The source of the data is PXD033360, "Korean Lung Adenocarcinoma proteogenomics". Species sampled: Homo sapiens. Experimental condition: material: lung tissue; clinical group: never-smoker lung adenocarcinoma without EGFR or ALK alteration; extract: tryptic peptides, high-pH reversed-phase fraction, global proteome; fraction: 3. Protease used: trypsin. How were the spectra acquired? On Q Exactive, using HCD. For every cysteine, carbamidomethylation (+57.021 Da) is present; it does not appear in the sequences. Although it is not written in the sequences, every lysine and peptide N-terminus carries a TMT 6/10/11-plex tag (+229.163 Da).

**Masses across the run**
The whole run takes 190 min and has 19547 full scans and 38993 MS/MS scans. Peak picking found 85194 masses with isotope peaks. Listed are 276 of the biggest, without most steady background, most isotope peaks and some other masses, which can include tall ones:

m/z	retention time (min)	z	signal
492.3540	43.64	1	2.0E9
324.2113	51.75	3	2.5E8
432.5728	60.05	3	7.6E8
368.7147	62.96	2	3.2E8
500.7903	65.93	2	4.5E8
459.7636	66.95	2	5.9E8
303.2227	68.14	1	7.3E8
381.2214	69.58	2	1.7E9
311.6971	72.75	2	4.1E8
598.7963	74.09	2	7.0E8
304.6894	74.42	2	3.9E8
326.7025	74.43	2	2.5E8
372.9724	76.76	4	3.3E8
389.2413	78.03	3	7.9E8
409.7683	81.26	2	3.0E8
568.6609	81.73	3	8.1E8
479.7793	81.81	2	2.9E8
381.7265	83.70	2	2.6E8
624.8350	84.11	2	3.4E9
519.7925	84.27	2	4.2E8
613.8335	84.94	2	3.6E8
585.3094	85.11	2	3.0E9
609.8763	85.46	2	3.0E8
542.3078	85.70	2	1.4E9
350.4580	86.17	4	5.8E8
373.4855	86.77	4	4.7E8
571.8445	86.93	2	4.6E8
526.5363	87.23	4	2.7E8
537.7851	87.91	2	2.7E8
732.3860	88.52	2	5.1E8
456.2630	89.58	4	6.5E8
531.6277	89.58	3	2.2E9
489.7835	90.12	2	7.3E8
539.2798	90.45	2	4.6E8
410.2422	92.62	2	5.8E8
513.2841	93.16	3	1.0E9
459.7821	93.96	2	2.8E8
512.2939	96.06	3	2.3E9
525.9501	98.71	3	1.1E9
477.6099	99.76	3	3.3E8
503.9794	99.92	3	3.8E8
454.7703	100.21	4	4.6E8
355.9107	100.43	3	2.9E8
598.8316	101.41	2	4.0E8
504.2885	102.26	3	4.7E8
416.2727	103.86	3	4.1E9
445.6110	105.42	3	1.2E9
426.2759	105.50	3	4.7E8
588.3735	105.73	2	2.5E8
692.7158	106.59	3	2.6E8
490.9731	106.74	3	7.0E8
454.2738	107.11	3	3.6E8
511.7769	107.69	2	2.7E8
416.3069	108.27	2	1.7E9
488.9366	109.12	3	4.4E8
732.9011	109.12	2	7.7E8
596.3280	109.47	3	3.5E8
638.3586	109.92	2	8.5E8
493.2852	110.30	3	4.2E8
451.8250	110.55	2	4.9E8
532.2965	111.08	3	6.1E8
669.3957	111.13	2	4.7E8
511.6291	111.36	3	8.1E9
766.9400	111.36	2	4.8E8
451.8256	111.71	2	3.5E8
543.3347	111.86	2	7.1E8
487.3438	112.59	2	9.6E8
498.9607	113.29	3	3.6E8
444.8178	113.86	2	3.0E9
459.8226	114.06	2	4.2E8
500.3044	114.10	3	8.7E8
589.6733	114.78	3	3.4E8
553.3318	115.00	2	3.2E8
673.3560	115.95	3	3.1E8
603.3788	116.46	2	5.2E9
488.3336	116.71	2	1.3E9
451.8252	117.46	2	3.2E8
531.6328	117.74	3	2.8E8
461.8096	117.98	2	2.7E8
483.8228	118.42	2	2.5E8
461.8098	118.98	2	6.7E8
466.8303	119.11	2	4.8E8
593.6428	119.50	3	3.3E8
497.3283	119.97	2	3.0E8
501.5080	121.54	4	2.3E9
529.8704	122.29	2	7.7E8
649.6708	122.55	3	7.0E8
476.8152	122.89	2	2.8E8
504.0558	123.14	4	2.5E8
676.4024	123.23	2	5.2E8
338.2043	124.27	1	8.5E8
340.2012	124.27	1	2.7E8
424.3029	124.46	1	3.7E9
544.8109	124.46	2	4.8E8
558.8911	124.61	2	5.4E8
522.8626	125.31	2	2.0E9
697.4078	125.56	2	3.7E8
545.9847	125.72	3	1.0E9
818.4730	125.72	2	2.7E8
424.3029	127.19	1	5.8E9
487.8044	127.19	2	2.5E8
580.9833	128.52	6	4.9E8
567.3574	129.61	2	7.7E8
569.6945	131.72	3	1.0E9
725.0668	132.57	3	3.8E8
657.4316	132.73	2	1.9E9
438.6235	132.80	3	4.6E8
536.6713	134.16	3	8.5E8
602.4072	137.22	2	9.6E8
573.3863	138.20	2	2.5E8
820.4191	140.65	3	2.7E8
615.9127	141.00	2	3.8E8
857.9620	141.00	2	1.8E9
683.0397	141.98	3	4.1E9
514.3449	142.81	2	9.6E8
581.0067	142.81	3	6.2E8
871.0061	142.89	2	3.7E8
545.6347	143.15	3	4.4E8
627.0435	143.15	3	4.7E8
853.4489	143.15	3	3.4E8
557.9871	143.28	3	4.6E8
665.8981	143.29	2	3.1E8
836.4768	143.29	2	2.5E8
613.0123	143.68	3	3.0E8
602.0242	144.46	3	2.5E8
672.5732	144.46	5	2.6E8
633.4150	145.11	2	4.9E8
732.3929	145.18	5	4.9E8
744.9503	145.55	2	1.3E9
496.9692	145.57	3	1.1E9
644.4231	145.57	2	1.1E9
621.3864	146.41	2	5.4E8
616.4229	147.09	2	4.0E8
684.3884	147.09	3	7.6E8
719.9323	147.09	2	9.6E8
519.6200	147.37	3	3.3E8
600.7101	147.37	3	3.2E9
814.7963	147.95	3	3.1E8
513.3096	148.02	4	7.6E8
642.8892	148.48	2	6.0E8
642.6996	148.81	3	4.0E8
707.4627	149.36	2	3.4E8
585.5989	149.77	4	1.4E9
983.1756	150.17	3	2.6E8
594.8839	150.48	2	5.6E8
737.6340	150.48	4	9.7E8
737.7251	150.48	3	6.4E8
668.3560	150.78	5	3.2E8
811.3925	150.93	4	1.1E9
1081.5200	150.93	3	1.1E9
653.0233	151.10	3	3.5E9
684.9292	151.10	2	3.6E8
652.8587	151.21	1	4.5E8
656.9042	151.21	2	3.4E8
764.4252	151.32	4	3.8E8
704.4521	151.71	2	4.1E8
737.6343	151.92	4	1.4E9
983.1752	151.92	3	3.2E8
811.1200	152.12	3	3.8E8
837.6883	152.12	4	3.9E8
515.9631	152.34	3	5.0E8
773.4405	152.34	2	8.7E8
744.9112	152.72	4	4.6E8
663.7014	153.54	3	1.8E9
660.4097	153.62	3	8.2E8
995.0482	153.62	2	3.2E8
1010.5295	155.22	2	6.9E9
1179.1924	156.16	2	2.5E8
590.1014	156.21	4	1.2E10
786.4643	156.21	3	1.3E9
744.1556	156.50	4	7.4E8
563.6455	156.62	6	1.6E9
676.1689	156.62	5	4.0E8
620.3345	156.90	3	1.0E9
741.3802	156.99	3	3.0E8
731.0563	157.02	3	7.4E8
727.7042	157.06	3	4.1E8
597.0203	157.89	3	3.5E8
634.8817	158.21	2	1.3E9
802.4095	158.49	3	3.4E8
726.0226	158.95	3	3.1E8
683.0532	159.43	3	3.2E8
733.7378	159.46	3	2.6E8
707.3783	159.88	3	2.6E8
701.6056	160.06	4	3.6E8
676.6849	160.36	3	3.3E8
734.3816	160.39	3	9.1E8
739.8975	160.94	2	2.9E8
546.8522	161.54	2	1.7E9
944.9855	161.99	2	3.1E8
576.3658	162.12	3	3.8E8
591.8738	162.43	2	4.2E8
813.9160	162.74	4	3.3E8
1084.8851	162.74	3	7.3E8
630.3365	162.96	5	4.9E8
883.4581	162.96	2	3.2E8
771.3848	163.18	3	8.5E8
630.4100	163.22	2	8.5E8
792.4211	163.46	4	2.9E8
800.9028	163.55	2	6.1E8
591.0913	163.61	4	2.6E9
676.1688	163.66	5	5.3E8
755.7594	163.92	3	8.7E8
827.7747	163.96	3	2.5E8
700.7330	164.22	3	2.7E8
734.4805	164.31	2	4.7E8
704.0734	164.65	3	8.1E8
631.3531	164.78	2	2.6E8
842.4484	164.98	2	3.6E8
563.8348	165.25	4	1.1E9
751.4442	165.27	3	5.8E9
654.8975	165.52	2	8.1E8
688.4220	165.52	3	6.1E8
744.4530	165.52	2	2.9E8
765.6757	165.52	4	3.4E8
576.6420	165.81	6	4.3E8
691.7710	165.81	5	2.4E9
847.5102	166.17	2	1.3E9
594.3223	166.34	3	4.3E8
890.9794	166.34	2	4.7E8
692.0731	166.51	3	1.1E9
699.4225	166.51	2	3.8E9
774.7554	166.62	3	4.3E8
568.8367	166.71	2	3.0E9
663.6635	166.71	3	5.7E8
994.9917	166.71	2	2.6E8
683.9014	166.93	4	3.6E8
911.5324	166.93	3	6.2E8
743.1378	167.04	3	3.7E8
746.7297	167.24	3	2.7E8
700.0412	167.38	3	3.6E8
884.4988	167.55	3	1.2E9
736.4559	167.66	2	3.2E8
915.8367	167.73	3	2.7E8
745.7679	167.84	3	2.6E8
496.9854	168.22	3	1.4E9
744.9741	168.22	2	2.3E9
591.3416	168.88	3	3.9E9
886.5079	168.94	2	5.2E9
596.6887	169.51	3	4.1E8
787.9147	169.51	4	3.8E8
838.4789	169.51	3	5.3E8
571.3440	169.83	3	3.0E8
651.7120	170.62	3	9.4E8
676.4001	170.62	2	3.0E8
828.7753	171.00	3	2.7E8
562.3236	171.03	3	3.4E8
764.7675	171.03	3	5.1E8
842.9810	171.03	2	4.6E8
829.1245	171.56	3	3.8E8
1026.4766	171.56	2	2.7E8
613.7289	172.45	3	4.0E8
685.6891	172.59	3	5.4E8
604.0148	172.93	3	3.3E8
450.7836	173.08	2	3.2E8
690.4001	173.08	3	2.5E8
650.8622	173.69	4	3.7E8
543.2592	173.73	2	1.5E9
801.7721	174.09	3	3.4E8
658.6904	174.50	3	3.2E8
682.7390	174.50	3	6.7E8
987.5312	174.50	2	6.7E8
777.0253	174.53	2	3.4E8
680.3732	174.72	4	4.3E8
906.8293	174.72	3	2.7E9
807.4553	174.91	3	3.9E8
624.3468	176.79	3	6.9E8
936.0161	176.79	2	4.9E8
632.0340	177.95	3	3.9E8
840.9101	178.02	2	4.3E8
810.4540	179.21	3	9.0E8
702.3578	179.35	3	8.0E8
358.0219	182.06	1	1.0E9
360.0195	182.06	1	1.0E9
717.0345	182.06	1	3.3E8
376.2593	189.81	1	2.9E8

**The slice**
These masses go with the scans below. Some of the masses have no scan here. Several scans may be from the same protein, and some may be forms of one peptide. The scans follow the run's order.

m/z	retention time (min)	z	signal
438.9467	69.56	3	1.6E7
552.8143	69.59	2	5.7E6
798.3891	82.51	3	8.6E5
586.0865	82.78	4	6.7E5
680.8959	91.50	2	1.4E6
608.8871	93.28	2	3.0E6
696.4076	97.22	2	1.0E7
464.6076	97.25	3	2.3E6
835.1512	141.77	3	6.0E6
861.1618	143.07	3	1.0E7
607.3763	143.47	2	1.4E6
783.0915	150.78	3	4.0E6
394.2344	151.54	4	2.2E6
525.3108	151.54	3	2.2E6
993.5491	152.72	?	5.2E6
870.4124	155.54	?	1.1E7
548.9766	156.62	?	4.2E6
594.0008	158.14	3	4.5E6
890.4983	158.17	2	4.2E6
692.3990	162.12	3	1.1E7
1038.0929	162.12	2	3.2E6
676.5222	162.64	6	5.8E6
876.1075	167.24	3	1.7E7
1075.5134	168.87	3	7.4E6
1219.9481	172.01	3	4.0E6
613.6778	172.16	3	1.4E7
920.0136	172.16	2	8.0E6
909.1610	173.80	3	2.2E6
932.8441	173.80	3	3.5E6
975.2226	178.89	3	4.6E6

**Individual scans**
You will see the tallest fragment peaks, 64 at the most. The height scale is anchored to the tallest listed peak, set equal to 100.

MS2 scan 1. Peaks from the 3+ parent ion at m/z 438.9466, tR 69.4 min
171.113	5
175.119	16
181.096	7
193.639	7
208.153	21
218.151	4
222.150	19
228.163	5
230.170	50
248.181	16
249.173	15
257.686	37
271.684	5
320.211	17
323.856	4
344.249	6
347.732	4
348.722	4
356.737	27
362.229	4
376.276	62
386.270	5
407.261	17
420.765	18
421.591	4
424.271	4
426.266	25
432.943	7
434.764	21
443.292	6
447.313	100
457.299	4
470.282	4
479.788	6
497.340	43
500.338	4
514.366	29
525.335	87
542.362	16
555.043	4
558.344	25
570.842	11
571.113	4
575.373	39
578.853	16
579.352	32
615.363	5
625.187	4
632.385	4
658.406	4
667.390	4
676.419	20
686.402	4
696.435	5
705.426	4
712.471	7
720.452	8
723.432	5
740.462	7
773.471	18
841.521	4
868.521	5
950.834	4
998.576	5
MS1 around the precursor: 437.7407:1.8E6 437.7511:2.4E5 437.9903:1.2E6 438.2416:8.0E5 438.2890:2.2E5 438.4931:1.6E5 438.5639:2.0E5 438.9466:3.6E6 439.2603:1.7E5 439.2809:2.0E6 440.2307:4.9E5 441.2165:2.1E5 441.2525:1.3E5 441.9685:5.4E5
Best candidate: RGVPTQAK
Est. probability: 99%
From: Transforming growth factor beta-1-induced transcript 1 protein (TGFB1I1, O43294)
Ions assigned:
376.276 → y1+
447.313 → y2+
575.373 → y3+
676.419 → y4+
773.471 → y5+
386.270 → b1+
193.639 → b1++
443.292 → b2+
222.150 → b2++
542.362 → b3+
271.684 → b3++
320.211 → b4++
740.462 → b5+
868.521 → b6+
434.764 → b6++
470.282 → b7++
558.344 → y3-NH3+
658.406 → y4-H2O+
426.266 → b2-NH3+
525.335 → b3-NH3+
723.432 → b5-NH3+
514.366 → a3+
712.471 → a5+
432.943 → precursor-H2O+++
230.170 → intact tag

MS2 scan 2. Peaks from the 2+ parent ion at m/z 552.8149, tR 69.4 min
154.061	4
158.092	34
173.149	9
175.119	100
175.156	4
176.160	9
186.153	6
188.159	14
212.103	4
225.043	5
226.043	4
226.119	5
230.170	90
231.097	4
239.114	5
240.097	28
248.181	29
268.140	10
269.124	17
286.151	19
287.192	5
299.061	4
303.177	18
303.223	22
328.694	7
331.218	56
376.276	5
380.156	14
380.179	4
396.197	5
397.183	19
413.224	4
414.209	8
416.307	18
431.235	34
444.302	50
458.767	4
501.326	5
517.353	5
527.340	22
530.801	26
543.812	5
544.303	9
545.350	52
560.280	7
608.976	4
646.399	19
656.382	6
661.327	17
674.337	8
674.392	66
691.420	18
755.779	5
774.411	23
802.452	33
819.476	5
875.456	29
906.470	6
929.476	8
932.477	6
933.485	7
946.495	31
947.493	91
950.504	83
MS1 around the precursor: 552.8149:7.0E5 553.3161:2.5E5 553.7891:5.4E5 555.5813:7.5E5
Best candidate: TITEQQR
Est. probability: 50%
Competing matches: TLTEQQR (50%)
From: Regulator of nonsense transcripts 2 (UPF2, Q9HAU5) (or a close relative)
Ions assigned for the leading candidate:
175.119 → y1+
303.177 → y2+
431.235 → y3+
560.280 → y4+
661.327 → y5+
774.411 → y6+
331.218 → b1+
444.302 → b2+
545.350 → b3+
674.392 → b4+
802.452 → b5+
158.092 → y1-NH3+
286.151 → y2-NH3+
413.224 → y3-H2O+
414.209 → y3-NH3+
527.340 → b3-H2O+
656.382 → b4-H2O+
303.223 → a1+
416.307 → a2+
517.353 → a3+
646.399 → a4+
543.812 → precursor-H2O++
544.303 → precursor-NH3++
231.097 → int. TE
230.170 → intact tag

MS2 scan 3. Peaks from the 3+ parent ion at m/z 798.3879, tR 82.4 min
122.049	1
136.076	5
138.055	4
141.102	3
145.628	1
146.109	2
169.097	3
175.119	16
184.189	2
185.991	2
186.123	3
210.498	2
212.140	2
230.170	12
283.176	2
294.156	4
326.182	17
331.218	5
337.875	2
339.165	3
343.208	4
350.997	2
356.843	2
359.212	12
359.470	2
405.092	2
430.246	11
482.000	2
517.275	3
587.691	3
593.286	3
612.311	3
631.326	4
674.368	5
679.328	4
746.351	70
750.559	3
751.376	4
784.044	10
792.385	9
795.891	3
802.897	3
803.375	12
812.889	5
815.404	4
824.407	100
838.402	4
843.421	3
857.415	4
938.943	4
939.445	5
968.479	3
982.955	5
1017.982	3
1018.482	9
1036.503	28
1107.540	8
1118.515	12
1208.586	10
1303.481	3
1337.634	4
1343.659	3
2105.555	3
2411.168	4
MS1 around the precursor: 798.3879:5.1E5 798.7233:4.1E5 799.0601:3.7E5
Best candidate: EAGGSDGPRETAPTSAYSSPAR
Est. probability: 99%
From: Heat shock 70 kDa protein 12A (HSPA12A, O43301)
Ions assigned:
175.119 → y1+
343.208 → y3+
517.275 → y5+
751.376 → y7+
838.402 → y8+
939.445 → y9+
1036.503 → y10+
1107.540 → y11+
1208.586 → y12+
1337.634 → y13+
795.891 → y15++
824.407 → y16++
1017.982 → y21++
359.212 → b1+
430.246 → b2+
631.326 → b5+
746.351 → b6+
803.375 → b7+
593.286 → b10++
679.328 → b12++
857.415 → b16++
938.943 → b17++
326.182 → y3-NH3+
1018.482 → y10-H2O+
815.404 → y16-H2O++
812.889 → b15-H2O++
331.218 → a1+
792.385 → precursor-H2O+++
141.102 → int. AP-CO
169.097 → int. AP
136.076 → immonium Y
230.170 → intact tag

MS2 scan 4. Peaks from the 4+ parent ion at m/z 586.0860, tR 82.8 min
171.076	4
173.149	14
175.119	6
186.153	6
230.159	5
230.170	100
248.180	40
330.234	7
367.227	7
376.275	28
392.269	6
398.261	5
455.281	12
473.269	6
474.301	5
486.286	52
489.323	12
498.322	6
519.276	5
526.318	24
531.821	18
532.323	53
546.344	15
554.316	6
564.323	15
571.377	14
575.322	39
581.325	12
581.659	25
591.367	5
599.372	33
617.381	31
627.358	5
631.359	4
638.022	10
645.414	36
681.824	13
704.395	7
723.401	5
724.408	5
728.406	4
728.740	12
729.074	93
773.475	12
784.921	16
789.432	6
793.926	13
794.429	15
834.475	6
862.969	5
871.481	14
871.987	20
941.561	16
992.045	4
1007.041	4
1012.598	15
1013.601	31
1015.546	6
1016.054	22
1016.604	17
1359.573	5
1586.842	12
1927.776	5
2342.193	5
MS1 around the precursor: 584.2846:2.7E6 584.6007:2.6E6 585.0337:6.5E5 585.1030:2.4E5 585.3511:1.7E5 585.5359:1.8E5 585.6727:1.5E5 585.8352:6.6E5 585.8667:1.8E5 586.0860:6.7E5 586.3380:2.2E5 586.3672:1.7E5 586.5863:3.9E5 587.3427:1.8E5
Best candidate: no peptide assigned

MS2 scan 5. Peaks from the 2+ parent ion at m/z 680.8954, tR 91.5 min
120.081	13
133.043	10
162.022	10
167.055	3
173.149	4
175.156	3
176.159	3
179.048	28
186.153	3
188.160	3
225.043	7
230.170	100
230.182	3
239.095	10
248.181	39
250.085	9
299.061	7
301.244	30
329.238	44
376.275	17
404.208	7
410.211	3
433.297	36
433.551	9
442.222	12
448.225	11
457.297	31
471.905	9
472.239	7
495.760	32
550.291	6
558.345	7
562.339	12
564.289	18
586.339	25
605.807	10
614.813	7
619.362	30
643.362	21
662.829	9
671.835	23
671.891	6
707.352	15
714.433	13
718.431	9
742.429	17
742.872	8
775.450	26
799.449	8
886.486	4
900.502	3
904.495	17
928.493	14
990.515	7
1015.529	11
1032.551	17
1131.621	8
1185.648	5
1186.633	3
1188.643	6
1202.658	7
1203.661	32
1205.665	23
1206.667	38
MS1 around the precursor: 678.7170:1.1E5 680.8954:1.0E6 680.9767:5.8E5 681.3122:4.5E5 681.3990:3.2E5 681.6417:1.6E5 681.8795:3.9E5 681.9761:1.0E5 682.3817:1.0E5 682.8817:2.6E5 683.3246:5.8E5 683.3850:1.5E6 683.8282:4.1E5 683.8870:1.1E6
Best candidate: VQEGVGEGK
Est. probability: 99%
From: Suppressor of SWI4 1 homolog (PPAN, Q9NQ55)
Ions assigned:
376.275 → y1+
433.297 → y2+
562.339 → y3+
619.362 → y4+
718.431 → y5+
775.450 → y6+
904.495 → y7+
1032.551 → y8+
329.238 → b1+
457.297 → b2+
586.339 → b3+
643.362 → b4+
742.429 → b5+
799.449 → b6+
928.493 → b7+
886.486 → y7-H2O+
1015.529 → y8-NH3+
301.244 → a1+
558.345 → a3+
714.433 → a5+
900.502 → a7+
671.891 → precursor-H2O++
230.170 → intact tag

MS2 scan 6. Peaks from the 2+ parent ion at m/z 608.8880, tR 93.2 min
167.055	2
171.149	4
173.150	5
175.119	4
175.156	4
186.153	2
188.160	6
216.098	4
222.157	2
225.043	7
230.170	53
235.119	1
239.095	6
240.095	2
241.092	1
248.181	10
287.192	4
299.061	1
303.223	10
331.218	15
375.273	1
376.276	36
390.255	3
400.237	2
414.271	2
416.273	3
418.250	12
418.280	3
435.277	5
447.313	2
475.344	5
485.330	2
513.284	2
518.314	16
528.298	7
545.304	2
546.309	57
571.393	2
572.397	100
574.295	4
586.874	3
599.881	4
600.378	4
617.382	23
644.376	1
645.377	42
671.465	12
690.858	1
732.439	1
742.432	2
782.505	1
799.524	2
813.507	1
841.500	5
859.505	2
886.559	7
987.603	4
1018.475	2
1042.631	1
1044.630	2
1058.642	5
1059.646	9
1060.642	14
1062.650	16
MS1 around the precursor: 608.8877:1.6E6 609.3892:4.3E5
Best candidate: TSQVPVK
Est. probability: 99%
From: BTB/POZ domain-containing protein KCTD5 (KCTD5, Q9NXV2)
Ions assigned:
376.276 → y1+
475.344 → y2+
572.397 → y3+
671.465 → y4+
799.524 → y5+
886.559 → y6+
331.218 → b1+
418.250 → b2+
546.309 → b3+
645.377 → b4+
742.432 → b5+
841.500 → b6+
782.505 → y5-NH3+
400.237 → b2-H2O+
528.298 → b3-H2O+
303.223 → a1+
390.255 → a2+
518.314 → a3+
617.382 → a4+
813.507 → a6+
599.881 → precursor-H2O++
600.378 → precursor-NH3++
216.098 → int. SQ
230.170 → intact tag

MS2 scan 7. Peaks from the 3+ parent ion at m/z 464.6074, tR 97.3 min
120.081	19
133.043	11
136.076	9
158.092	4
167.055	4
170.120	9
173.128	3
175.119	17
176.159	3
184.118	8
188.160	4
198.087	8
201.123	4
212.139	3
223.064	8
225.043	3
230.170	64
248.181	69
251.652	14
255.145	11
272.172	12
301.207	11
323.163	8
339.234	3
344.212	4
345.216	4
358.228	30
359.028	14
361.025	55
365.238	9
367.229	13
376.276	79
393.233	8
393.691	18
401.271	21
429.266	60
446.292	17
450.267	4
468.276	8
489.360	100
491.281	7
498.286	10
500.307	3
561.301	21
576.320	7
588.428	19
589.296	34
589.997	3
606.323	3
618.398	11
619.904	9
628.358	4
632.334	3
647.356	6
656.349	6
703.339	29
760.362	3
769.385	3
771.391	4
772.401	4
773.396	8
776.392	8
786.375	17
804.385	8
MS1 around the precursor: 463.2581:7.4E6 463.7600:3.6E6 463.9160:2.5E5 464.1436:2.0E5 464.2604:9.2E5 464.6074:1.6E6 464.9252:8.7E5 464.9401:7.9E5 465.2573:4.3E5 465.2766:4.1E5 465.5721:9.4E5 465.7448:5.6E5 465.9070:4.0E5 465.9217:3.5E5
Best candidate: AGACNTVIK
Est. probability: 99%
From: Sarcoplasmic/endoplasmic reticulum calcium ATPase 3 (ATP2A3, Q93084)
Ions assigned:
376.276 → y1+
489.360 → y2+
588.428 → y3+
301.207 → b1+
358.228 → b2+
429.266 → b3+
589.296 → b4+
703.339 → b5+
804.385 → b6+
786.375 → b6-H2O+
401.271 → a3+
561.301 → a4+
776.392 → a6+
173.128 → int. TV-CO
201.123 → int. TV
133.043 → immonium C(cam)
230.170 → intact tag

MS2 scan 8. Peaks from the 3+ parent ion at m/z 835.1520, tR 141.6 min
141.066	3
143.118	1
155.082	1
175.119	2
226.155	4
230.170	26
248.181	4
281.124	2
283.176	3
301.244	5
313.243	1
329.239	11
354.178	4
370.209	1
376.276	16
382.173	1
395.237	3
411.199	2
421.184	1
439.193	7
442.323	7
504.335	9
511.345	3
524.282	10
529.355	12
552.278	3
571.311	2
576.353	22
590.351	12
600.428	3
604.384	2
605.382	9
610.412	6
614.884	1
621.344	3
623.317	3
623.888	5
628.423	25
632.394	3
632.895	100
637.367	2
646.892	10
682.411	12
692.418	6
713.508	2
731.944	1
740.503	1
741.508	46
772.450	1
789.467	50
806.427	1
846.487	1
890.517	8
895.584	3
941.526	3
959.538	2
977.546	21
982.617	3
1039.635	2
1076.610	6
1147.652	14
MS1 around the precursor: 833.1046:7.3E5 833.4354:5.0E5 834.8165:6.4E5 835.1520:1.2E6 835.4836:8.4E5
Best candidate: VLSVLPGSGM[+15.9949]GIAVSTPSTQK
Est. probability: 90%
From: GRAM domain-containing protein 4 (GRAMD4, Q6IC98)
Ions assigned:
376.276 → y1+
504.335 → y2+
605.382 → y3+
692.418 → y4+
789.467 → y5+
395.237 → y5++
890.517 → y6+
977.546 → y7+
1076.610 → y8+
1147.652 → y9+
329.239 → b1+
442.323 → b2+
529.355 → b3+
628.423 → b4+
741.508 → b5+
895.584 → b7+
982.617 → b8+
1039.635 → b9+
959.538 → y7-H2O+
511.345 → b3-H2O+
610.412 → b4-H2O+
301.244 → a1+
600.428 → a4+
713.508 → a5+
155.082 → int. PG
230.170 → intact tag

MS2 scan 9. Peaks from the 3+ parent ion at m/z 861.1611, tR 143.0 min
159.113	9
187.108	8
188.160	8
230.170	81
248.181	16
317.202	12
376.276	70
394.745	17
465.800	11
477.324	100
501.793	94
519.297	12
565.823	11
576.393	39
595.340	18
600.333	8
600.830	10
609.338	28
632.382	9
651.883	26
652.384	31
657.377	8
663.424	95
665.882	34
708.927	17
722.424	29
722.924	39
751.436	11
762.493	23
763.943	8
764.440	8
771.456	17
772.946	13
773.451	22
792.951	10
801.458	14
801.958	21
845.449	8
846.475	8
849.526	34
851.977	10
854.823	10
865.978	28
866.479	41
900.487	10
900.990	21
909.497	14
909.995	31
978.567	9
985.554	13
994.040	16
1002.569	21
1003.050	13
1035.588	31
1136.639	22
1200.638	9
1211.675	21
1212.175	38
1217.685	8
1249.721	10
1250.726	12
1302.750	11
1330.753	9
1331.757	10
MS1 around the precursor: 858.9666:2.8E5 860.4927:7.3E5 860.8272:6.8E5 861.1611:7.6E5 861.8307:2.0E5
Best candidate: STTLRVDQSILTGESVSVTK via the M+2 peak
Est. probability: 99%
From: Sarcoplasmic/endoplasmic reticulum calcium ATPase 3 (ATP2A3, Q93084)
Ions assigned:
376.276 → y1+
477.324 → y2+
576.393 → y3+
663.424 → y4+
762.493 → y5+
849.526 → y6+
978.567 → y7+
1035.588 → y8+
1136.639 → y9+
1249.721 → y10+
317.202 → b1+
519.297 → b3+
632.382 → b4+
394.745 → b5++
1002.569 → b7+
501.793 → b7++
565.823 → b8++
609.338 → b9++
1330.753 → b10+
665.882 → b10++
722.424 → b11++
772.946 → b12++
801.458 → b13++
865.978 → b14++
909.497 → b15++
771.456 → b5-NH3+
985.554 → b7-NH3+
1200.638 → b9-NH3+
600.333 → b9-H2O++
600.830 → b9-NH3++
763.943 → b12-H2O++
764.440 → b12-NH3++
792.951 → b13-NH3++
900.487 → b15-H2O++
994.040 → b17-NH3++
1302.750 → a10+
854.823 → precursor-NH3+++
159.113 → int. SV-CO
187.108 → int. SV
230.170 → intact tag
722.924 → b11++ iso1
773.451 → b12++ iso1
801.958 → b13++ iso1
866.479 → b14++ iso1
900.990 → b15-H2O++ iso1
909.995 → b15++ iso1
1250.726 → y10+ iso1
1331.757 → b10+ iso1

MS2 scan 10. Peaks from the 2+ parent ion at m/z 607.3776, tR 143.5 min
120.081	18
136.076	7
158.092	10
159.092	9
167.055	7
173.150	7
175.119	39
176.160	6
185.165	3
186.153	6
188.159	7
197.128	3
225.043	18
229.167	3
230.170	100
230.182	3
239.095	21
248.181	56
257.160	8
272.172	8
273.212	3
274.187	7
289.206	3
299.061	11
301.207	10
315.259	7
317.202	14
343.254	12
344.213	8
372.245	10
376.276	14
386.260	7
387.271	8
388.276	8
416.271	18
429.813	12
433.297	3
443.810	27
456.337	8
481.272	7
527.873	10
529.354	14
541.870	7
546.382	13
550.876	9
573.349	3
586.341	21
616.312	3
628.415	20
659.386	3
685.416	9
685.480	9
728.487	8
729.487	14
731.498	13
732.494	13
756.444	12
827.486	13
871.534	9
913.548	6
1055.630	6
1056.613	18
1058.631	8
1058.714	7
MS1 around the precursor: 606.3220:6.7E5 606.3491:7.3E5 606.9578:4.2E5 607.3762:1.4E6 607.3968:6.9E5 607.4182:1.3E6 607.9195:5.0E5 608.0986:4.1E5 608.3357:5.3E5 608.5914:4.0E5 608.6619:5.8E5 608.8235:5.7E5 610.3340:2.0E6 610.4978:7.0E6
Best candidate: AAVDVAALVR
Est. probability: 99%
From: PDZ domain-containing protein MAGIX (MAGIX, Q9H6Y5)
Ions assigned:
175.119 → y1+
274.187 → y2+
387.271 → y3+
628.415 → y6+
913.548 → y9+
301.207 → b1+
372.245 → b2+
586.341 → b4+
756.444 → b6+
827.486 → b7+
158.092 → y1-NH3+
257.160 → y2-NH3+
273.212 → a1+
230.170 → intact tag

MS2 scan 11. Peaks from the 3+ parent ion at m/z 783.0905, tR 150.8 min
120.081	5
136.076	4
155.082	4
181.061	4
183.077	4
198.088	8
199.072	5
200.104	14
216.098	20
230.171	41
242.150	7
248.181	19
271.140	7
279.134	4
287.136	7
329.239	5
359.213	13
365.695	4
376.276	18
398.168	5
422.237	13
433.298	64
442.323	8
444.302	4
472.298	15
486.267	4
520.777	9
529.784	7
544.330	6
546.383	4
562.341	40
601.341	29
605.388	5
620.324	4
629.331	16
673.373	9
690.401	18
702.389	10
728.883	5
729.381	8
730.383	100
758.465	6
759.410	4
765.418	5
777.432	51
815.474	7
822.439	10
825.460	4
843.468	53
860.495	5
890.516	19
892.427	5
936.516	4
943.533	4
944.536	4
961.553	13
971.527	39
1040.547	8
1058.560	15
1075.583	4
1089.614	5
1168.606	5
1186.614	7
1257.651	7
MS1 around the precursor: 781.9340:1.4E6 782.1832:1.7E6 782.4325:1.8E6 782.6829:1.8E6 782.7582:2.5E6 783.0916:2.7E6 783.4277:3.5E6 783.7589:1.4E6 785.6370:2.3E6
Best candidate: no reliable match

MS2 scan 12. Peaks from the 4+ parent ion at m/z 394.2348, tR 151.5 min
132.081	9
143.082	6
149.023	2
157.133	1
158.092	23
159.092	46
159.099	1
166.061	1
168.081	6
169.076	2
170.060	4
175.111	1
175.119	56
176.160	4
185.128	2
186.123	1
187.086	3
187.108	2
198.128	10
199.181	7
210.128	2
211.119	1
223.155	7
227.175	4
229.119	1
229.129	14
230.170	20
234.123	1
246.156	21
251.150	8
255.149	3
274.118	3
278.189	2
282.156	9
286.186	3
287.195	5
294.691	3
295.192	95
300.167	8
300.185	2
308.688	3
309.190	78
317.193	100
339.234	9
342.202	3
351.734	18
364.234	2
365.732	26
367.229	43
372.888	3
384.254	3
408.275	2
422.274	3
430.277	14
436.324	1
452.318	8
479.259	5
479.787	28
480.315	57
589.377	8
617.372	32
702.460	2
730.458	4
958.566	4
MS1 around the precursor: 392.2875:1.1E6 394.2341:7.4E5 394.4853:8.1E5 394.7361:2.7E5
Best candidate: HLHLLDWLAAR
Est. probability: 99%
From: Acetylgalactosaminyl-O-glycosyl-glycoprotein beta-1,3-N-acetylglucosaminyltransferase (B3GNT6, Q6ZMB0)
Ions assigned:
175.119 → y1+
246.156 → y2+
317.193 → y3+
159.099 → y3++
430.277 → y4+
367.229 → b1+
480.315 → b2+
617.372 → b3+
309.190 → b3++
730.458 → b4+
365.732 → b4++
422.274 → b5++
958.566 → b6+
479.787 → b6++
158.092 → y1-NH3+
229.129 → y2-NH3+
300.167 → y3-NH3+
300.185 → b3-H2O++
339.234 → a1+
452.318 → a2+
589.377 → a3+
702.460 → a4+
143.082 → int. AA
157.133 → int. LA-CO
185.128 → int. LA
199.181 → int. LL-CO
223.155 → int. LH-CO
227.175 → int. LL
229.119 → int. LD
251.150 → int. LH
342.202 → int. LLD
364.234 → int. LHL
479.259 → int. HLLD
159.092 → immonium W
230.170 → intact tag

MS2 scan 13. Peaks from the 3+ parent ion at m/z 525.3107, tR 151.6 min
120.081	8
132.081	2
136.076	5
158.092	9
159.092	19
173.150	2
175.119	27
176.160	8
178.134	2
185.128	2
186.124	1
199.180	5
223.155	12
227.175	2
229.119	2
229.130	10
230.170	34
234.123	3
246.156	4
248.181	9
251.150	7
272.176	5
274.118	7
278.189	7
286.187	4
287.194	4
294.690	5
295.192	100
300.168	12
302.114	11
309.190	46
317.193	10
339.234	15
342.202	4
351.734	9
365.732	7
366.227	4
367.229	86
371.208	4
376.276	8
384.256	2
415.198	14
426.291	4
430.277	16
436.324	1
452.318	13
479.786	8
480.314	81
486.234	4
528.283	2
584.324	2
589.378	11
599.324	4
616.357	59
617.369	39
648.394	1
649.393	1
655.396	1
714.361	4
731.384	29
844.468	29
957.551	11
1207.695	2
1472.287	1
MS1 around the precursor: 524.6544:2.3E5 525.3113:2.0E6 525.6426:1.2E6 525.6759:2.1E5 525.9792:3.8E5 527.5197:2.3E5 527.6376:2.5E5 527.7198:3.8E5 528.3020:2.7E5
The same neutral mass as scan 12, at another charge and at about the same time. Recurring here: scan 12's b3+, b3++, b4++, b6++, y1+, y2+, y3+ and y4+.
Best candidate: HLHLLDWLAAR
Est. probability: 99%
From: Acetylgalactosaminyl-O-glycosyl-glycoprotein beta-1,3-N-acetylglucosaminyltransferase (B3GNT6, Q6ZMB0)
Ions assigned:
175.119 → y1+
246.156 → y2+
317.193 → y3+
430.277 → y4+
616.357 → y5+
731.384 → y6+
844.468 → y7+
957.551 → y8+
1207.695 → y10+
367.229 → b1+
480.314 → b2+
617.369 → b3+
309.190 → b3++
365.732 → b4++
479.786 → b6++
158.092 → y1-NH3+
229.130 → y2-NH3+
300.168 → y3-NH3+
599.324 → y5-NH3+
714.361 → y6-NH3+
339.234 → a1+
452.318 → a2+
589.378 → a3+
185.128 → int. LA
199.180 → int. LL-CO
223.155 → int. LH-CO
227.175 → int. LL
229.119 → int. LD
251.150 → int. LH
274.118 → int. DW-CO
302.114 → int. DW
342.202 → int. LLD
371.208 → int. WLA
415.198 → int. LDW
486.234 → int. DWLA
528.283 → int. LLDW
159.092 → immonium W
230.170 → intact tag

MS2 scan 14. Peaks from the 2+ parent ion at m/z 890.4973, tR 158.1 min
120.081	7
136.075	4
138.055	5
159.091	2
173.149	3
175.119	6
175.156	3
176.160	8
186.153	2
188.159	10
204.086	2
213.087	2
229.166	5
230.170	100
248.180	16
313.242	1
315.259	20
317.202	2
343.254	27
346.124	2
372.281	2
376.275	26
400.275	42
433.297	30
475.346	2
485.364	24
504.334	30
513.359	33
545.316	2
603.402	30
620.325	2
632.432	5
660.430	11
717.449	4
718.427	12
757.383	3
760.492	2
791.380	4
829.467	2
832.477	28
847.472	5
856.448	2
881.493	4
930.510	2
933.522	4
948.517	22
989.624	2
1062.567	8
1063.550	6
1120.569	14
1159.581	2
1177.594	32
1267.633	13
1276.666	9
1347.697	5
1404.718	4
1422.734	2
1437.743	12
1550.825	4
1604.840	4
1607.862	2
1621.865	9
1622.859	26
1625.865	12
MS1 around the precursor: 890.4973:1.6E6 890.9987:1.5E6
Best candidate: LGIFGDTEDVAGK
Est. probability: 99%
From: Sarcoplasmic/endoplasmic reticulum calcium ATPase 3 (ATP2A3, Q93084)
Ions assigned:
376.275 → y1+
433.297 → y2+
504.334 → y3+
603.402 → y4+
718.427 → y5+
847.472 → y6+
948.517 → y7+
1063.550 → y8+
1120.569 → y9+
1267.633 → y10+
1437.743 → y12+
343.254 → b1+
400.275 → b2+
513.359 → b3+
660.430 → b4+
717.449 → b5+
832.477 → b6+
933.522 → b7+
1062.567 → b8+
1177.594 → b9+
1276.666 → b10+
1347.697 → b11+
1404.718 → b12+
829.467 → y6-H2O+
930.510 → y7-H2O+
1159.581 → b9-H2O+
315.259 → a1+
372.281 → a2+
485.364 → a3+
632.432 → a4+
881.493 → precursor-H2O++
346.124 → int. DTE
120.081 → immonium F
230.170 → intact tag

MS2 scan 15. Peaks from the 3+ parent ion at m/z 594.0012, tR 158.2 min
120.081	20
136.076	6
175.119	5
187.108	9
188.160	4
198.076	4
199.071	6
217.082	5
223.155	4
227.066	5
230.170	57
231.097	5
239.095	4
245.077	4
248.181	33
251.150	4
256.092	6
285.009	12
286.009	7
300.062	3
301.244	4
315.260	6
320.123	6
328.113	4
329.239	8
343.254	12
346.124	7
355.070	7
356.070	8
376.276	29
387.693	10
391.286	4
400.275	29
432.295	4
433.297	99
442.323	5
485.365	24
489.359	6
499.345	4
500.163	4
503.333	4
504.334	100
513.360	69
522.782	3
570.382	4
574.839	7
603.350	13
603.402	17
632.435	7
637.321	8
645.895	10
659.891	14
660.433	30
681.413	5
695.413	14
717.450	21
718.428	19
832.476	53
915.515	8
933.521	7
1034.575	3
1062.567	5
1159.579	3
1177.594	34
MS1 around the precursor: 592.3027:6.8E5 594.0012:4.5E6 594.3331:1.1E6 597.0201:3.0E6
Same neutral mass as scan 14, at another charge and at about the same time. The peaks in common include that scan's b7+, b8+, b9+, y1+, y2+, y3+, y4+ and y5+.
Best candidate: LGIFGDTEDVAGK
Est. probability: 99%
From: Sarcoplasmic/endoplasmic reticulum calcium ATPase 3 (ATP2A3, Q93084)
Ions assigned:
376.276 → y1+
433.297 → y2+
504.334 → y3+
603.402 → y4+
718.428 → y5+
343.254 → b1+
400.275 → b2+
513.360 → b3+
660.433 → b4+
717.450 → b5+
832.476 → b6+
933.521 → b7+
1062.567 → b8+
1177.594 → b9+
915.515 → b7-H2O+
1159.579 → b9-H2O+
315.260 → a1+
485.365 → a3+
632.435 → a4+
1034.575 → a8+
199.071 → int. DT-H2O
217.082 → int. DT
227.066 → int. ED-H2O
231.097 → int. TE
245.077 → int. ED
320.123 → int. FGD
328.113 → int. DTE-H2O
346.124 → int. DTE
120.081 → immonium F
230.170 → intact tag

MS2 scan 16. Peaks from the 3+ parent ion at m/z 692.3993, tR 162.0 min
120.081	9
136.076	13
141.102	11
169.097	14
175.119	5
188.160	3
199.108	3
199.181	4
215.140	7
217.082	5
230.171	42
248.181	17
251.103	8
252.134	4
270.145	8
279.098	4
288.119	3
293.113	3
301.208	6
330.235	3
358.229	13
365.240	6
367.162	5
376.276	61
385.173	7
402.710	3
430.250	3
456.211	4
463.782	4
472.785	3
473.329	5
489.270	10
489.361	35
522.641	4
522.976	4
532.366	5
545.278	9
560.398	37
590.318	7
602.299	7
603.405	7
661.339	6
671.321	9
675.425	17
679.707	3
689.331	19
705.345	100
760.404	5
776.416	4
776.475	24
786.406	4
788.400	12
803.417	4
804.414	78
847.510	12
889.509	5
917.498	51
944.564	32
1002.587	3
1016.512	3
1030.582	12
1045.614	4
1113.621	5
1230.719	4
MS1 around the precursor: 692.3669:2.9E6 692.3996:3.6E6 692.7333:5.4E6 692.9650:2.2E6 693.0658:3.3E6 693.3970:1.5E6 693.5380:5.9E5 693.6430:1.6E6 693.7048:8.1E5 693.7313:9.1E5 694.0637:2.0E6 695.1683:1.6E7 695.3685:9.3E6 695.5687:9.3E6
Best candidate: QMTDVLLTPATDALK
Est. probability: 99%
From: Nuclear pore complex protein Nup93 (NUP93, Q8N1F7)
Ions assigned:
376.276 → y1+
489.361 → y2+
560.398 → y3+
675.425 → y4+
776.475 → y5+
847.510 → y6+
944.564 → y7+
472.785 → y7++
1045.614 → y8+
358.229 → b1+
489.270 → b2+
590.318 → b3+
705.345 → b4+
804.414 → b5+
917.498 → b6+
1030.582 → b7+
463.782 → y7-H2O++
786.406 → b5-H2O+
1113.621 → b8-H2O+
330.235 → a1+
776.416 → a5+
889.509 → a6+
1002.587 → a7+
141.102 → int. PA-CO
169.097 → int. PA
199.108 → int. TP
215.140 → int. LT
217.082 → int. TD
252.134 → int. TPA-H2O
270.145 → int. TPA
288.119 → int. ATD
385.173 → int. PATD
456.211 → int. PATDA
230.171 → intact tag

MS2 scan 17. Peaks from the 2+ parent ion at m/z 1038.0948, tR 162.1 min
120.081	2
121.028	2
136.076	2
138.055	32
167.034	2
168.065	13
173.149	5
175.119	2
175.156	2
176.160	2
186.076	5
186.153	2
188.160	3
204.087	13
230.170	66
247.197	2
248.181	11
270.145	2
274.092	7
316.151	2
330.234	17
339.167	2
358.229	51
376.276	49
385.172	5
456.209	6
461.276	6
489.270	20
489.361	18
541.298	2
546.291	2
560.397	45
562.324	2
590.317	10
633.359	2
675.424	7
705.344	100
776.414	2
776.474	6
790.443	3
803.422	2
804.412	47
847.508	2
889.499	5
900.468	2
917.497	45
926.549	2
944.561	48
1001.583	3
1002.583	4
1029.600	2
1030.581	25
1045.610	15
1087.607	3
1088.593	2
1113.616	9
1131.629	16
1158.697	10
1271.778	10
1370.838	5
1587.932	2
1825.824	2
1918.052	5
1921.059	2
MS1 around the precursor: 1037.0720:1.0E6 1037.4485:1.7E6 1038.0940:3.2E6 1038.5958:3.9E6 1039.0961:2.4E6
The same neutral mass as scan 16, in a different charge state and at about the same time. Shared peaks include that scan's y1+, y2+, y3+, y4+, y5+, y6+, y7+ and y8+.
Best candidate: QMTDVLLTPATDALK
Est. probability: 99%
From: Nuclear pore complex protein Nup93 (NUP93, Q8N1F7)
Ions assigned:
376.276 → y1+
489.361 → y2+
560.397 → y3+
675.424 → y4+
776.474 → y5+
847.508 → y6+
944.561 → y7+
1045.610 → y8+
1158.697 → y9+
1271.778 → y10+
1370.838 → y11+
358.229 → b1+
489.270 → b2+
590.317 → b3+
705.344 → b4+
804.412 → b5+
917.497 → b6+
1030.581 → b7+
1131.629 → b8+
926.549 → y7-H2O+
900.468 → b6-NH3+
1113.616 → b8-H2O+
330.234 → a1+
461.276 → a2+
562.324 → a3+
776.414 → a5+
889.499 → a6+
1002.583 → a7+
270.145 → int. TPA
316.151 → int. TDV
385.172 → int. PATD
456.209 → int. PATDA
230.170 → intact tag

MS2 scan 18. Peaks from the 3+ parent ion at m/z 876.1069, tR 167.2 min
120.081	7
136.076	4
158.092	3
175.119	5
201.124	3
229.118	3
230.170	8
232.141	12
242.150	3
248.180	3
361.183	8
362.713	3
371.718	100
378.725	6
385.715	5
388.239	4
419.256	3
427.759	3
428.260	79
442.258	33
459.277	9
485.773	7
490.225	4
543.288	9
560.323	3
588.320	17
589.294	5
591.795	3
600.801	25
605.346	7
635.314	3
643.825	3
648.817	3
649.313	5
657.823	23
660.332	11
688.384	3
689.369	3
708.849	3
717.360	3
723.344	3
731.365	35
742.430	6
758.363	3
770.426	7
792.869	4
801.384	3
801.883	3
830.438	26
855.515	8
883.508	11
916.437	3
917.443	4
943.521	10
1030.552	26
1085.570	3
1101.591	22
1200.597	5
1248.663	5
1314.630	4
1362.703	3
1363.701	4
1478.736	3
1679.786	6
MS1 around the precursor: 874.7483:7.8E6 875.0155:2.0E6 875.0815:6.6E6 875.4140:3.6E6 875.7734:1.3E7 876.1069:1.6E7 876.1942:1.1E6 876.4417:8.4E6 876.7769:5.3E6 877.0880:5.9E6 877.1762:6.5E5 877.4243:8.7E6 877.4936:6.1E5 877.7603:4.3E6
Best candidate: SAAEM[+15.9949]VLSDDNFASIVAAVEEGR
Est. probability: 90%
From: Sarcoplasmic/endoplasmic reticulum calcium ATPase 3 (ATP2A3, Q93084)
Ions assigned:
175.119 → y1+
232.141 → y2+
361.183 → y3+
490.225 → y4+
589.294 → y5+
660.332 → y6+
731.365 → y7+
830.438 → y8+
943.521 → y9+
1030.552 → y10+
1101.591 → y11+
1248.663 → y12+
1362.703 → y13+
1679.786 → y16+
723.344 → y20+++
388.239 → b2+
459.277 → b3+
588.320 → b4+
158.092 → y1-NH3+
770.426 → b6-CH4SO+
883.508 → b7-CH4SO+
1085.570 → b9-CH4SO+
1200.597 → b10-CH4SO+
1314.630 → b11-CH4SO+
560.323 → a4+
242.150 → int. VAA
120.081 → immonium F
230.170 → intact tag
1363.701 → y13+ iso1

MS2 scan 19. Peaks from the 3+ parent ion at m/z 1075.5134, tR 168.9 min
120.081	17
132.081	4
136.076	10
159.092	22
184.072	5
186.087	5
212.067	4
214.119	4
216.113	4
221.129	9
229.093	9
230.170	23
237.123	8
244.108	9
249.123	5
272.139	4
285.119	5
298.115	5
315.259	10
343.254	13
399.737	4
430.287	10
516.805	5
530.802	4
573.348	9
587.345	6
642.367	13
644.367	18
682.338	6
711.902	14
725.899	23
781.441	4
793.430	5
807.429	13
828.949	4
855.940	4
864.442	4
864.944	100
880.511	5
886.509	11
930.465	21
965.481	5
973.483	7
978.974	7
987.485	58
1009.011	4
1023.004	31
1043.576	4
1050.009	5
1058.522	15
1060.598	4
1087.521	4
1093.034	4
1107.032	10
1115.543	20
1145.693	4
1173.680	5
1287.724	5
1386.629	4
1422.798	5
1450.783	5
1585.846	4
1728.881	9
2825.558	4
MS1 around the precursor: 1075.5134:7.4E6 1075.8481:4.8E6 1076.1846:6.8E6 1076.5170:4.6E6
Best candidate: ISPDRVYINYYDMNAANVGWNNSTFA
Est. probability: 99%
From: Macrophage migration inhibitory factor (MIF, P14174)
Ions assigned:
237.123 → y2+
343.254 → b1+
430.287 → b2+
642.367 → b4+
399.737 → b5++
1060.598 → b7+
530.802 → b7++
1173.680 → b8+
587.345 → b8++
1287.724 → b9+
644.367 → b9++
1450.783 → b10+
725.899 → b10++
807.429 → b11++
1728.881 → b12+
864.944 → b12++
930.465 → b13++
987.485 → b14++
1023.004 → b15++
1058.522 → b16++
1115.543 → b17++
781.441 → b5-NH3+
880.511 → b6-NH3+
1043.576 → b7-NH3+
855.940 → b12-H2O++
978.974 → b14-NH3++
1050.009 → b16-NH3++
1107.032 → b17-NH3++
315.259 → a1+
1145.693 → a8+
1422.798 → a10+
186.087 → int. NA
214.119 → int. NV
216.113 → int. GW-CO
221.129 → int. TF-CO
229.093 → int. NN
244.108 → int. GW
249.123 → int. TF
120.081 → immonium F
136.076 → immonium Y
159.092 → immonium W
230.170 → intact tag

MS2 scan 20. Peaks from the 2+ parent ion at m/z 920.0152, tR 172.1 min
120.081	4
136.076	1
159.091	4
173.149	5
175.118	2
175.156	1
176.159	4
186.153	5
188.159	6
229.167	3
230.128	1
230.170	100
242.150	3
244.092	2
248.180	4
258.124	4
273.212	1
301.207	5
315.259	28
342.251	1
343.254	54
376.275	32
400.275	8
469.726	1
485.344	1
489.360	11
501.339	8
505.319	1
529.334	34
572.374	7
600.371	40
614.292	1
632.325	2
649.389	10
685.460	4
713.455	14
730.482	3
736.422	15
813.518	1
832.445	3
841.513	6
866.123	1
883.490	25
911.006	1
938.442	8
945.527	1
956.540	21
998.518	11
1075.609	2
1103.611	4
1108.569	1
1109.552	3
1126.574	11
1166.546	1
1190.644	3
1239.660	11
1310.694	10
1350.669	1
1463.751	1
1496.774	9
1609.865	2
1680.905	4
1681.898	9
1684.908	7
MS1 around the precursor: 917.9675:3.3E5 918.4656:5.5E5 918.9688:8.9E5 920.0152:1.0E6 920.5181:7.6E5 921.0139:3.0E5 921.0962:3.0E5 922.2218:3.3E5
Best candidate: LWALQDFSCLK
Est. probability: 99%
From: Transducin beta-like protein 3 (TBL3, Q12788)
Ions assigned:
376.275 → y1+
489.360 → y2+
649.389 → y3+
736.422 → y4+
883.490 → y5+
998.518 → y6+
1126.574 → y7+
1239.660 → y8+
1310.694 → y9+
1496.774 → y10+
343.254 → b1+
529.334 → b2+
600.371 → b3+
713.455 → b4+
841.513 → b5+
956.540 → b6+
1103.611 → b7+
1190.644 → b8+
1350.669 → b9+
1463.751 → b10+
1108.569 → y7-H2O+
1109.552 → y7-NH3+
315.259 → a1+
501.339 → a2+
572.374 → a3+
685.460 → a4+
813.518 → a5+
1075.609 → a7+
911.006 → precursor-H2O++
230.128 → int. WA-CO
242.150 → int. LQ
244.092 → int. QD
258.124 → int. WA
120.081 → immonium F
159.091 → immonium W
230.170 → intact tag

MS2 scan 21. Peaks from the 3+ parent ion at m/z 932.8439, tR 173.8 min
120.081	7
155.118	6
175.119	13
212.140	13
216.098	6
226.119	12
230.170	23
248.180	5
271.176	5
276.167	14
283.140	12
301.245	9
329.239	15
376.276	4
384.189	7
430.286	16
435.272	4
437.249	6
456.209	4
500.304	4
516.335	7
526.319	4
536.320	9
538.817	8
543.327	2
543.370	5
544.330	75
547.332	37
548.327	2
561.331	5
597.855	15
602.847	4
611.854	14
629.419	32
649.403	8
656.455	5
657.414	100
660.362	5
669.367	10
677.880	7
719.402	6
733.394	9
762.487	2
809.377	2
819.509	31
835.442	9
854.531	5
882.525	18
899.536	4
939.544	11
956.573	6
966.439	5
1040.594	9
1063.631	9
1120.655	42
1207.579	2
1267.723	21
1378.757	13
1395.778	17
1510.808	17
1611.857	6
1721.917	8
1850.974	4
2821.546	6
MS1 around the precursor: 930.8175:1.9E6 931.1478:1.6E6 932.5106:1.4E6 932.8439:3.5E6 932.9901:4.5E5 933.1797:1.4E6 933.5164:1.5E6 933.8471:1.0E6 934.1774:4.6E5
Best candidate: VTNIPQGM[+15.9949]VTDQFGMIGLLTFIR
Est. probability: 90%
From: CCR4-NOT transcription complex subunit 2 (CNOT2, Q9NZN8)
Ions assigned:
175.119 → y1+
435.272 → y3+
536.320 → y4+
649.403 → y5+
762.487 → y6+
819.509 → y7+
1063.631 → y9+
1120.655 → y10+
1267.723 → y11+
1395.778 → y12+
1510.808 → y13+
1611.857 → y14+
329.239 → b1+
430.286 → b2+
544.330 → b3+
657.414 → b4+
882.525 → b6+
939.544 → b7+
271.176 → y2-NH3+
1378.757 → y12-NH3+
1850.974 → y17-CH4SO+
526.319 → b3-H2O+
301.245 → a1+
516.335 → a3+
629.419 → a4+
854.531 → a6+
216.098 → int. TN
226.119 → int. PQ
283.140 → int. PQG
120.081 → immonium F
230.170 → intact tag

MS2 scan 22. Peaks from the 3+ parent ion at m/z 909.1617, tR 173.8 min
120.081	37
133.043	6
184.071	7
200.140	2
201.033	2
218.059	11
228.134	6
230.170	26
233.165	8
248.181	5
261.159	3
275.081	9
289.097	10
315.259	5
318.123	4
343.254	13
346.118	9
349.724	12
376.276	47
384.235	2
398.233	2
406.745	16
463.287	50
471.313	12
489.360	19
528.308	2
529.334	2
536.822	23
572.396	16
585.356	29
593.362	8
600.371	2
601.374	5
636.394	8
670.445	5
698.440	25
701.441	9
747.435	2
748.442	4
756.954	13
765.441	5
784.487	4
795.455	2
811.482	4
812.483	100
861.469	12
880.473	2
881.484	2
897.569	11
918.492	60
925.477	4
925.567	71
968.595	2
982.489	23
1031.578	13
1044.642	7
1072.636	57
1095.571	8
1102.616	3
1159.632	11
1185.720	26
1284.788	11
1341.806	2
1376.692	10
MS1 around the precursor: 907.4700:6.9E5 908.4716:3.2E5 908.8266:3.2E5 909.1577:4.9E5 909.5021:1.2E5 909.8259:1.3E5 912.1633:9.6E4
Best candidate: LQNLNIFLVGCGAIGCEM[+15.9949]LK via the M+1 peak
Est. probability: 99%
From: Ubiquitin-like modifier-activating enzyme 6 (UBA6, A0AVT1)
Ions assigned:
376.276 → y1+
489.360 → y2+
636.394 → y3+
765.441 → y4+
925.477 → y5+
982.489 → y6+
1095.571 → y7+
343.254 → b1+
471.313 → b2+
585.356 → b3+
698.440 → b4+
812.483 → b5+
925.567 → b6+
1072.636 → b7+
1185.720 → b8+
1284.788 → b9+
1341.806 → b10+
572.396 → y3-CH4SO+
701.441 → y4-CH4SO+
861.469 → y5-CH4SO+
918.492 → y6-CH4SO+
1031.578 → y7-CH4SO+
1102.616 → y8-CH4SO+
1159.632 → y9-CH4SO+
1376.692 → y11-CH4SO+
795.455 → b5-NH3+
315.259 → a1+
670.445 → a4+
784.487 → a5+
897.569 → a6+
1044.642 → a7+
200.140 → int. NL-CO
218.059 → int. GC
228.134 → int. NL
233.165 → int. IF-CO
261.159 → int. IF
275.081 → int. GCG
289.097 → int. CGA
346.118 → int. GCGA
120.081 → immonium F
133.043 → immonium C(cam)
230.170 → intact tag

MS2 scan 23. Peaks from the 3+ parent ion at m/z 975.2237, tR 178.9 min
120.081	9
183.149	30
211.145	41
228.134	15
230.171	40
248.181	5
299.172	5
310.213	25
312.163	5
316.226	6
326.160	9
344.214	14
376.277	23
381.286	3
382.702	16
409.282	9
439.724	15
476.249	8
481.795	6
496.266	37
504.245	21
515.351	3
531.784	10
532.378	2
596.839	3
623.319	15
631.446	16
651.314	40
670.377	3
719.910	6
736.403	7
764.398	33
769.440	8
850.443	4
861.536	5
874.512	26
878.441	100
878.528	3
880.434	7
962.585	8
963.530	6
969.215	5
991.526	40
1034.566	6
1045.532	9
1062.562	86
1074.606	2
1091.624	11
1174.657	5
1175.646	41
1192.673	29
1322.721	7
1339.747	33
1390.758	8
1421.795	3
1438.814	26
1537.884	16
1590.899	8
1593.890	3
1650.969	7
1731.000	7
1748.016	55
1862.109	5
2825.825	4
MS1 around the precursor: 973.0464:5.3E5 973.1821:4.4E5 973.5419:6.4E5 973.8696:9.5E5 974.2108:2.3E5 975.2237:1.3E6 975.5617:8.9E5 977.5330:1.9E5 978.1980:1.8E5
Best candidate: NCFLNLAIPIVVFTETTEVRK via the M+1 peak
Est. probability: 99%
From: Ubiquitin-like modifier-activating enzyme 6 (UBA6, A0AVT1)
Ions assigned:
376.277 → y1+
532.378 → y2+
631.446 → y3+
316.226 → y3++
861.536 → y5+
962.585 → y6+
481.795 → y6++
1091.624 → y7+
1192.673 → y8+
596.839 → y8++
1339.747 → y9+
670.377 → y9++
1438.814 → y10+
719.910 → y10++
1537.884 → y11+
769.440 → y11++
1650.969 → y12+
1748.016 → y13+
874.512 → y13++
344.214 → b1+
504.245 → b2+
651.314 → b3+
764.398 → b4+
878.441 → b5+
991.526 → b6+
1062.562 → b7+
1175.646 → b8+
1731.000 → b13+
515.351 → y2-NH3+
1074.606 → y7-NH3+
1174.657 → y8-H2O+
1322.721 → y9-NH3+
1421.795 → y10-NH3+
1045.532 → b7-NH3+
476.249 → a2+
623.319 → a3+
736.403 → a4+
850.443 → a5+
963.530 → a6+
1034.566 → a7+
969.215 → precursor-NH3+++
183.149 → int. IP-CO
211.145 → int. IP
228.134 → int. LN
299.172 → int. NLA
310.213 → int. PIV
409.282 → int. PIVV
120.081 → immonium F
230.171 → intact tag

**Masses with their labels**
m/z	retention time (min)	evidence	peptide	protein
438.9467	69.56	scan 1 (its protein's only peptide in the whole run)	RGVPTQAK	TGFB1I1 (rests on one peptide)
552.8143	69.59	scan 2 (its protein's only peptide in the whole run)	TITEQQR (I or L uncertain)	UPF2 (or a close relative) (rests on one peptide)
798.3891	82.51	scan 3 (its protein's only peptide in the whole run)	EAGGSDGPRETAPTSAYSSPAR	HSPA12A (rests on one peptide)
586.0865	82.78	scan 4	unknown	-
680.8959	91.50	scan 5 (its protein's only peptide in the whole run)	VQEGVGEGK	PPAN (rests on one peptide)
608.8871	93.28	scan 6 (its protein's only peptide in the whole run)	TSQVPVK	KCTD5 (rests on one peptide)
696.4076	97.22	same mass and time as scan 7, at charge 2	AGACNTVIK	ATP2A3
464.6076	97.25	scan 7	AGACNTVIK	ATP2A3
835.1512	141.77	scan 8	VLSVLPGSGM[+15.9949]GIAVSTPSTQK	GRAMD4
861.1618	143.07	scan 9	STTLRVDQSILTGESVSVTK via the M+2 peak	ATP2A3
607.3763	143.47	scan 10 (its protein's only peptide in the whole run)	AAVDVAALVR	MAGIX (rests on one peptide)
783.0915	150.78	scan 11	unknown	-
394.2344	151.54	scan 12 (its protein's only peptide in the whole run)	HLHLLDWLAAR	B3GNT6 (rests on one peptide)
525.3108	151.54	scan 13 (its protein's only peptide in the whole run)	HLHLLDWLAAR	B3GNT6 (rests on one peptide)
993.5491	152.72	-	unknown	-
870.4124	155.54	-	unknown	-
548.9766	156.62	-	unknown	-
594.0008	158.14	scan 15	LGIFGDTEDVAGK	ATP2A3
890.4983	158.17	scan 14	LGIFGDTEDVAGK	ATP2A3
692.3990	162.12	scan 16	QMTDVLLTPATDALK	NUP93
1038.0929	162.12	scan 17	QMTDVLLTPATDALK	NUP93
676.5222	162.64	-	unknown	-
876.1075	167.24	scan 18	SAAEM[+15.9949]VLSDDNFASIVAAVEEGR	ATP2A3
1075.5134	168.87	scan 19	ISPDRVYINYYDMNAANVGWNNSTFA	MIF
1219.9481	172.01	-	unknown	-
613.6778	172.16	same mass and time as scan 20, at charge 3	LWALQDFSCLK	TBL3
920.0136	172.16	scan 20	LWALQDFSCLK	TBL3
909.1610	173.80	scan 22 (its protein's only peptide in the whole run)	LQNLNIFLVGCGAIGCEM[+15.9949]LK via the M+1 peak	UBA6 (rests on one peptide)
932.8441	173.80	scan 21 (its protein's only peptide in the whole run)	VTNIPQGM[+15.9949]VTDQFGMIGLLTFIR	CNOT2 (rests on one peptide)
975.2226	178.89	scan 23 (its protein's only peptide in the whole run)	NCFLNLAIPIVVFTETTEVRK via the M+1 peak	UBA6 (rests on one peptide)

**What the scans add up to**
- Scans 7, 9, 14, 15 and 18: 4 peptides of Sarcoplasmic/endoplasmic reticulum calcium ATPase 3 (ATP2A3, Q93084). These scans cover residues 170-189, 468-476, 639-651 and 729-751 of its 999 residues.
- Scans 22 and 23: 2 peptides of Ubiquitin-like modifier-activating enzyme 6 (UBA6, A0AVT1). These scans cover residues 458-477 and 923-943 of its 1052 residues.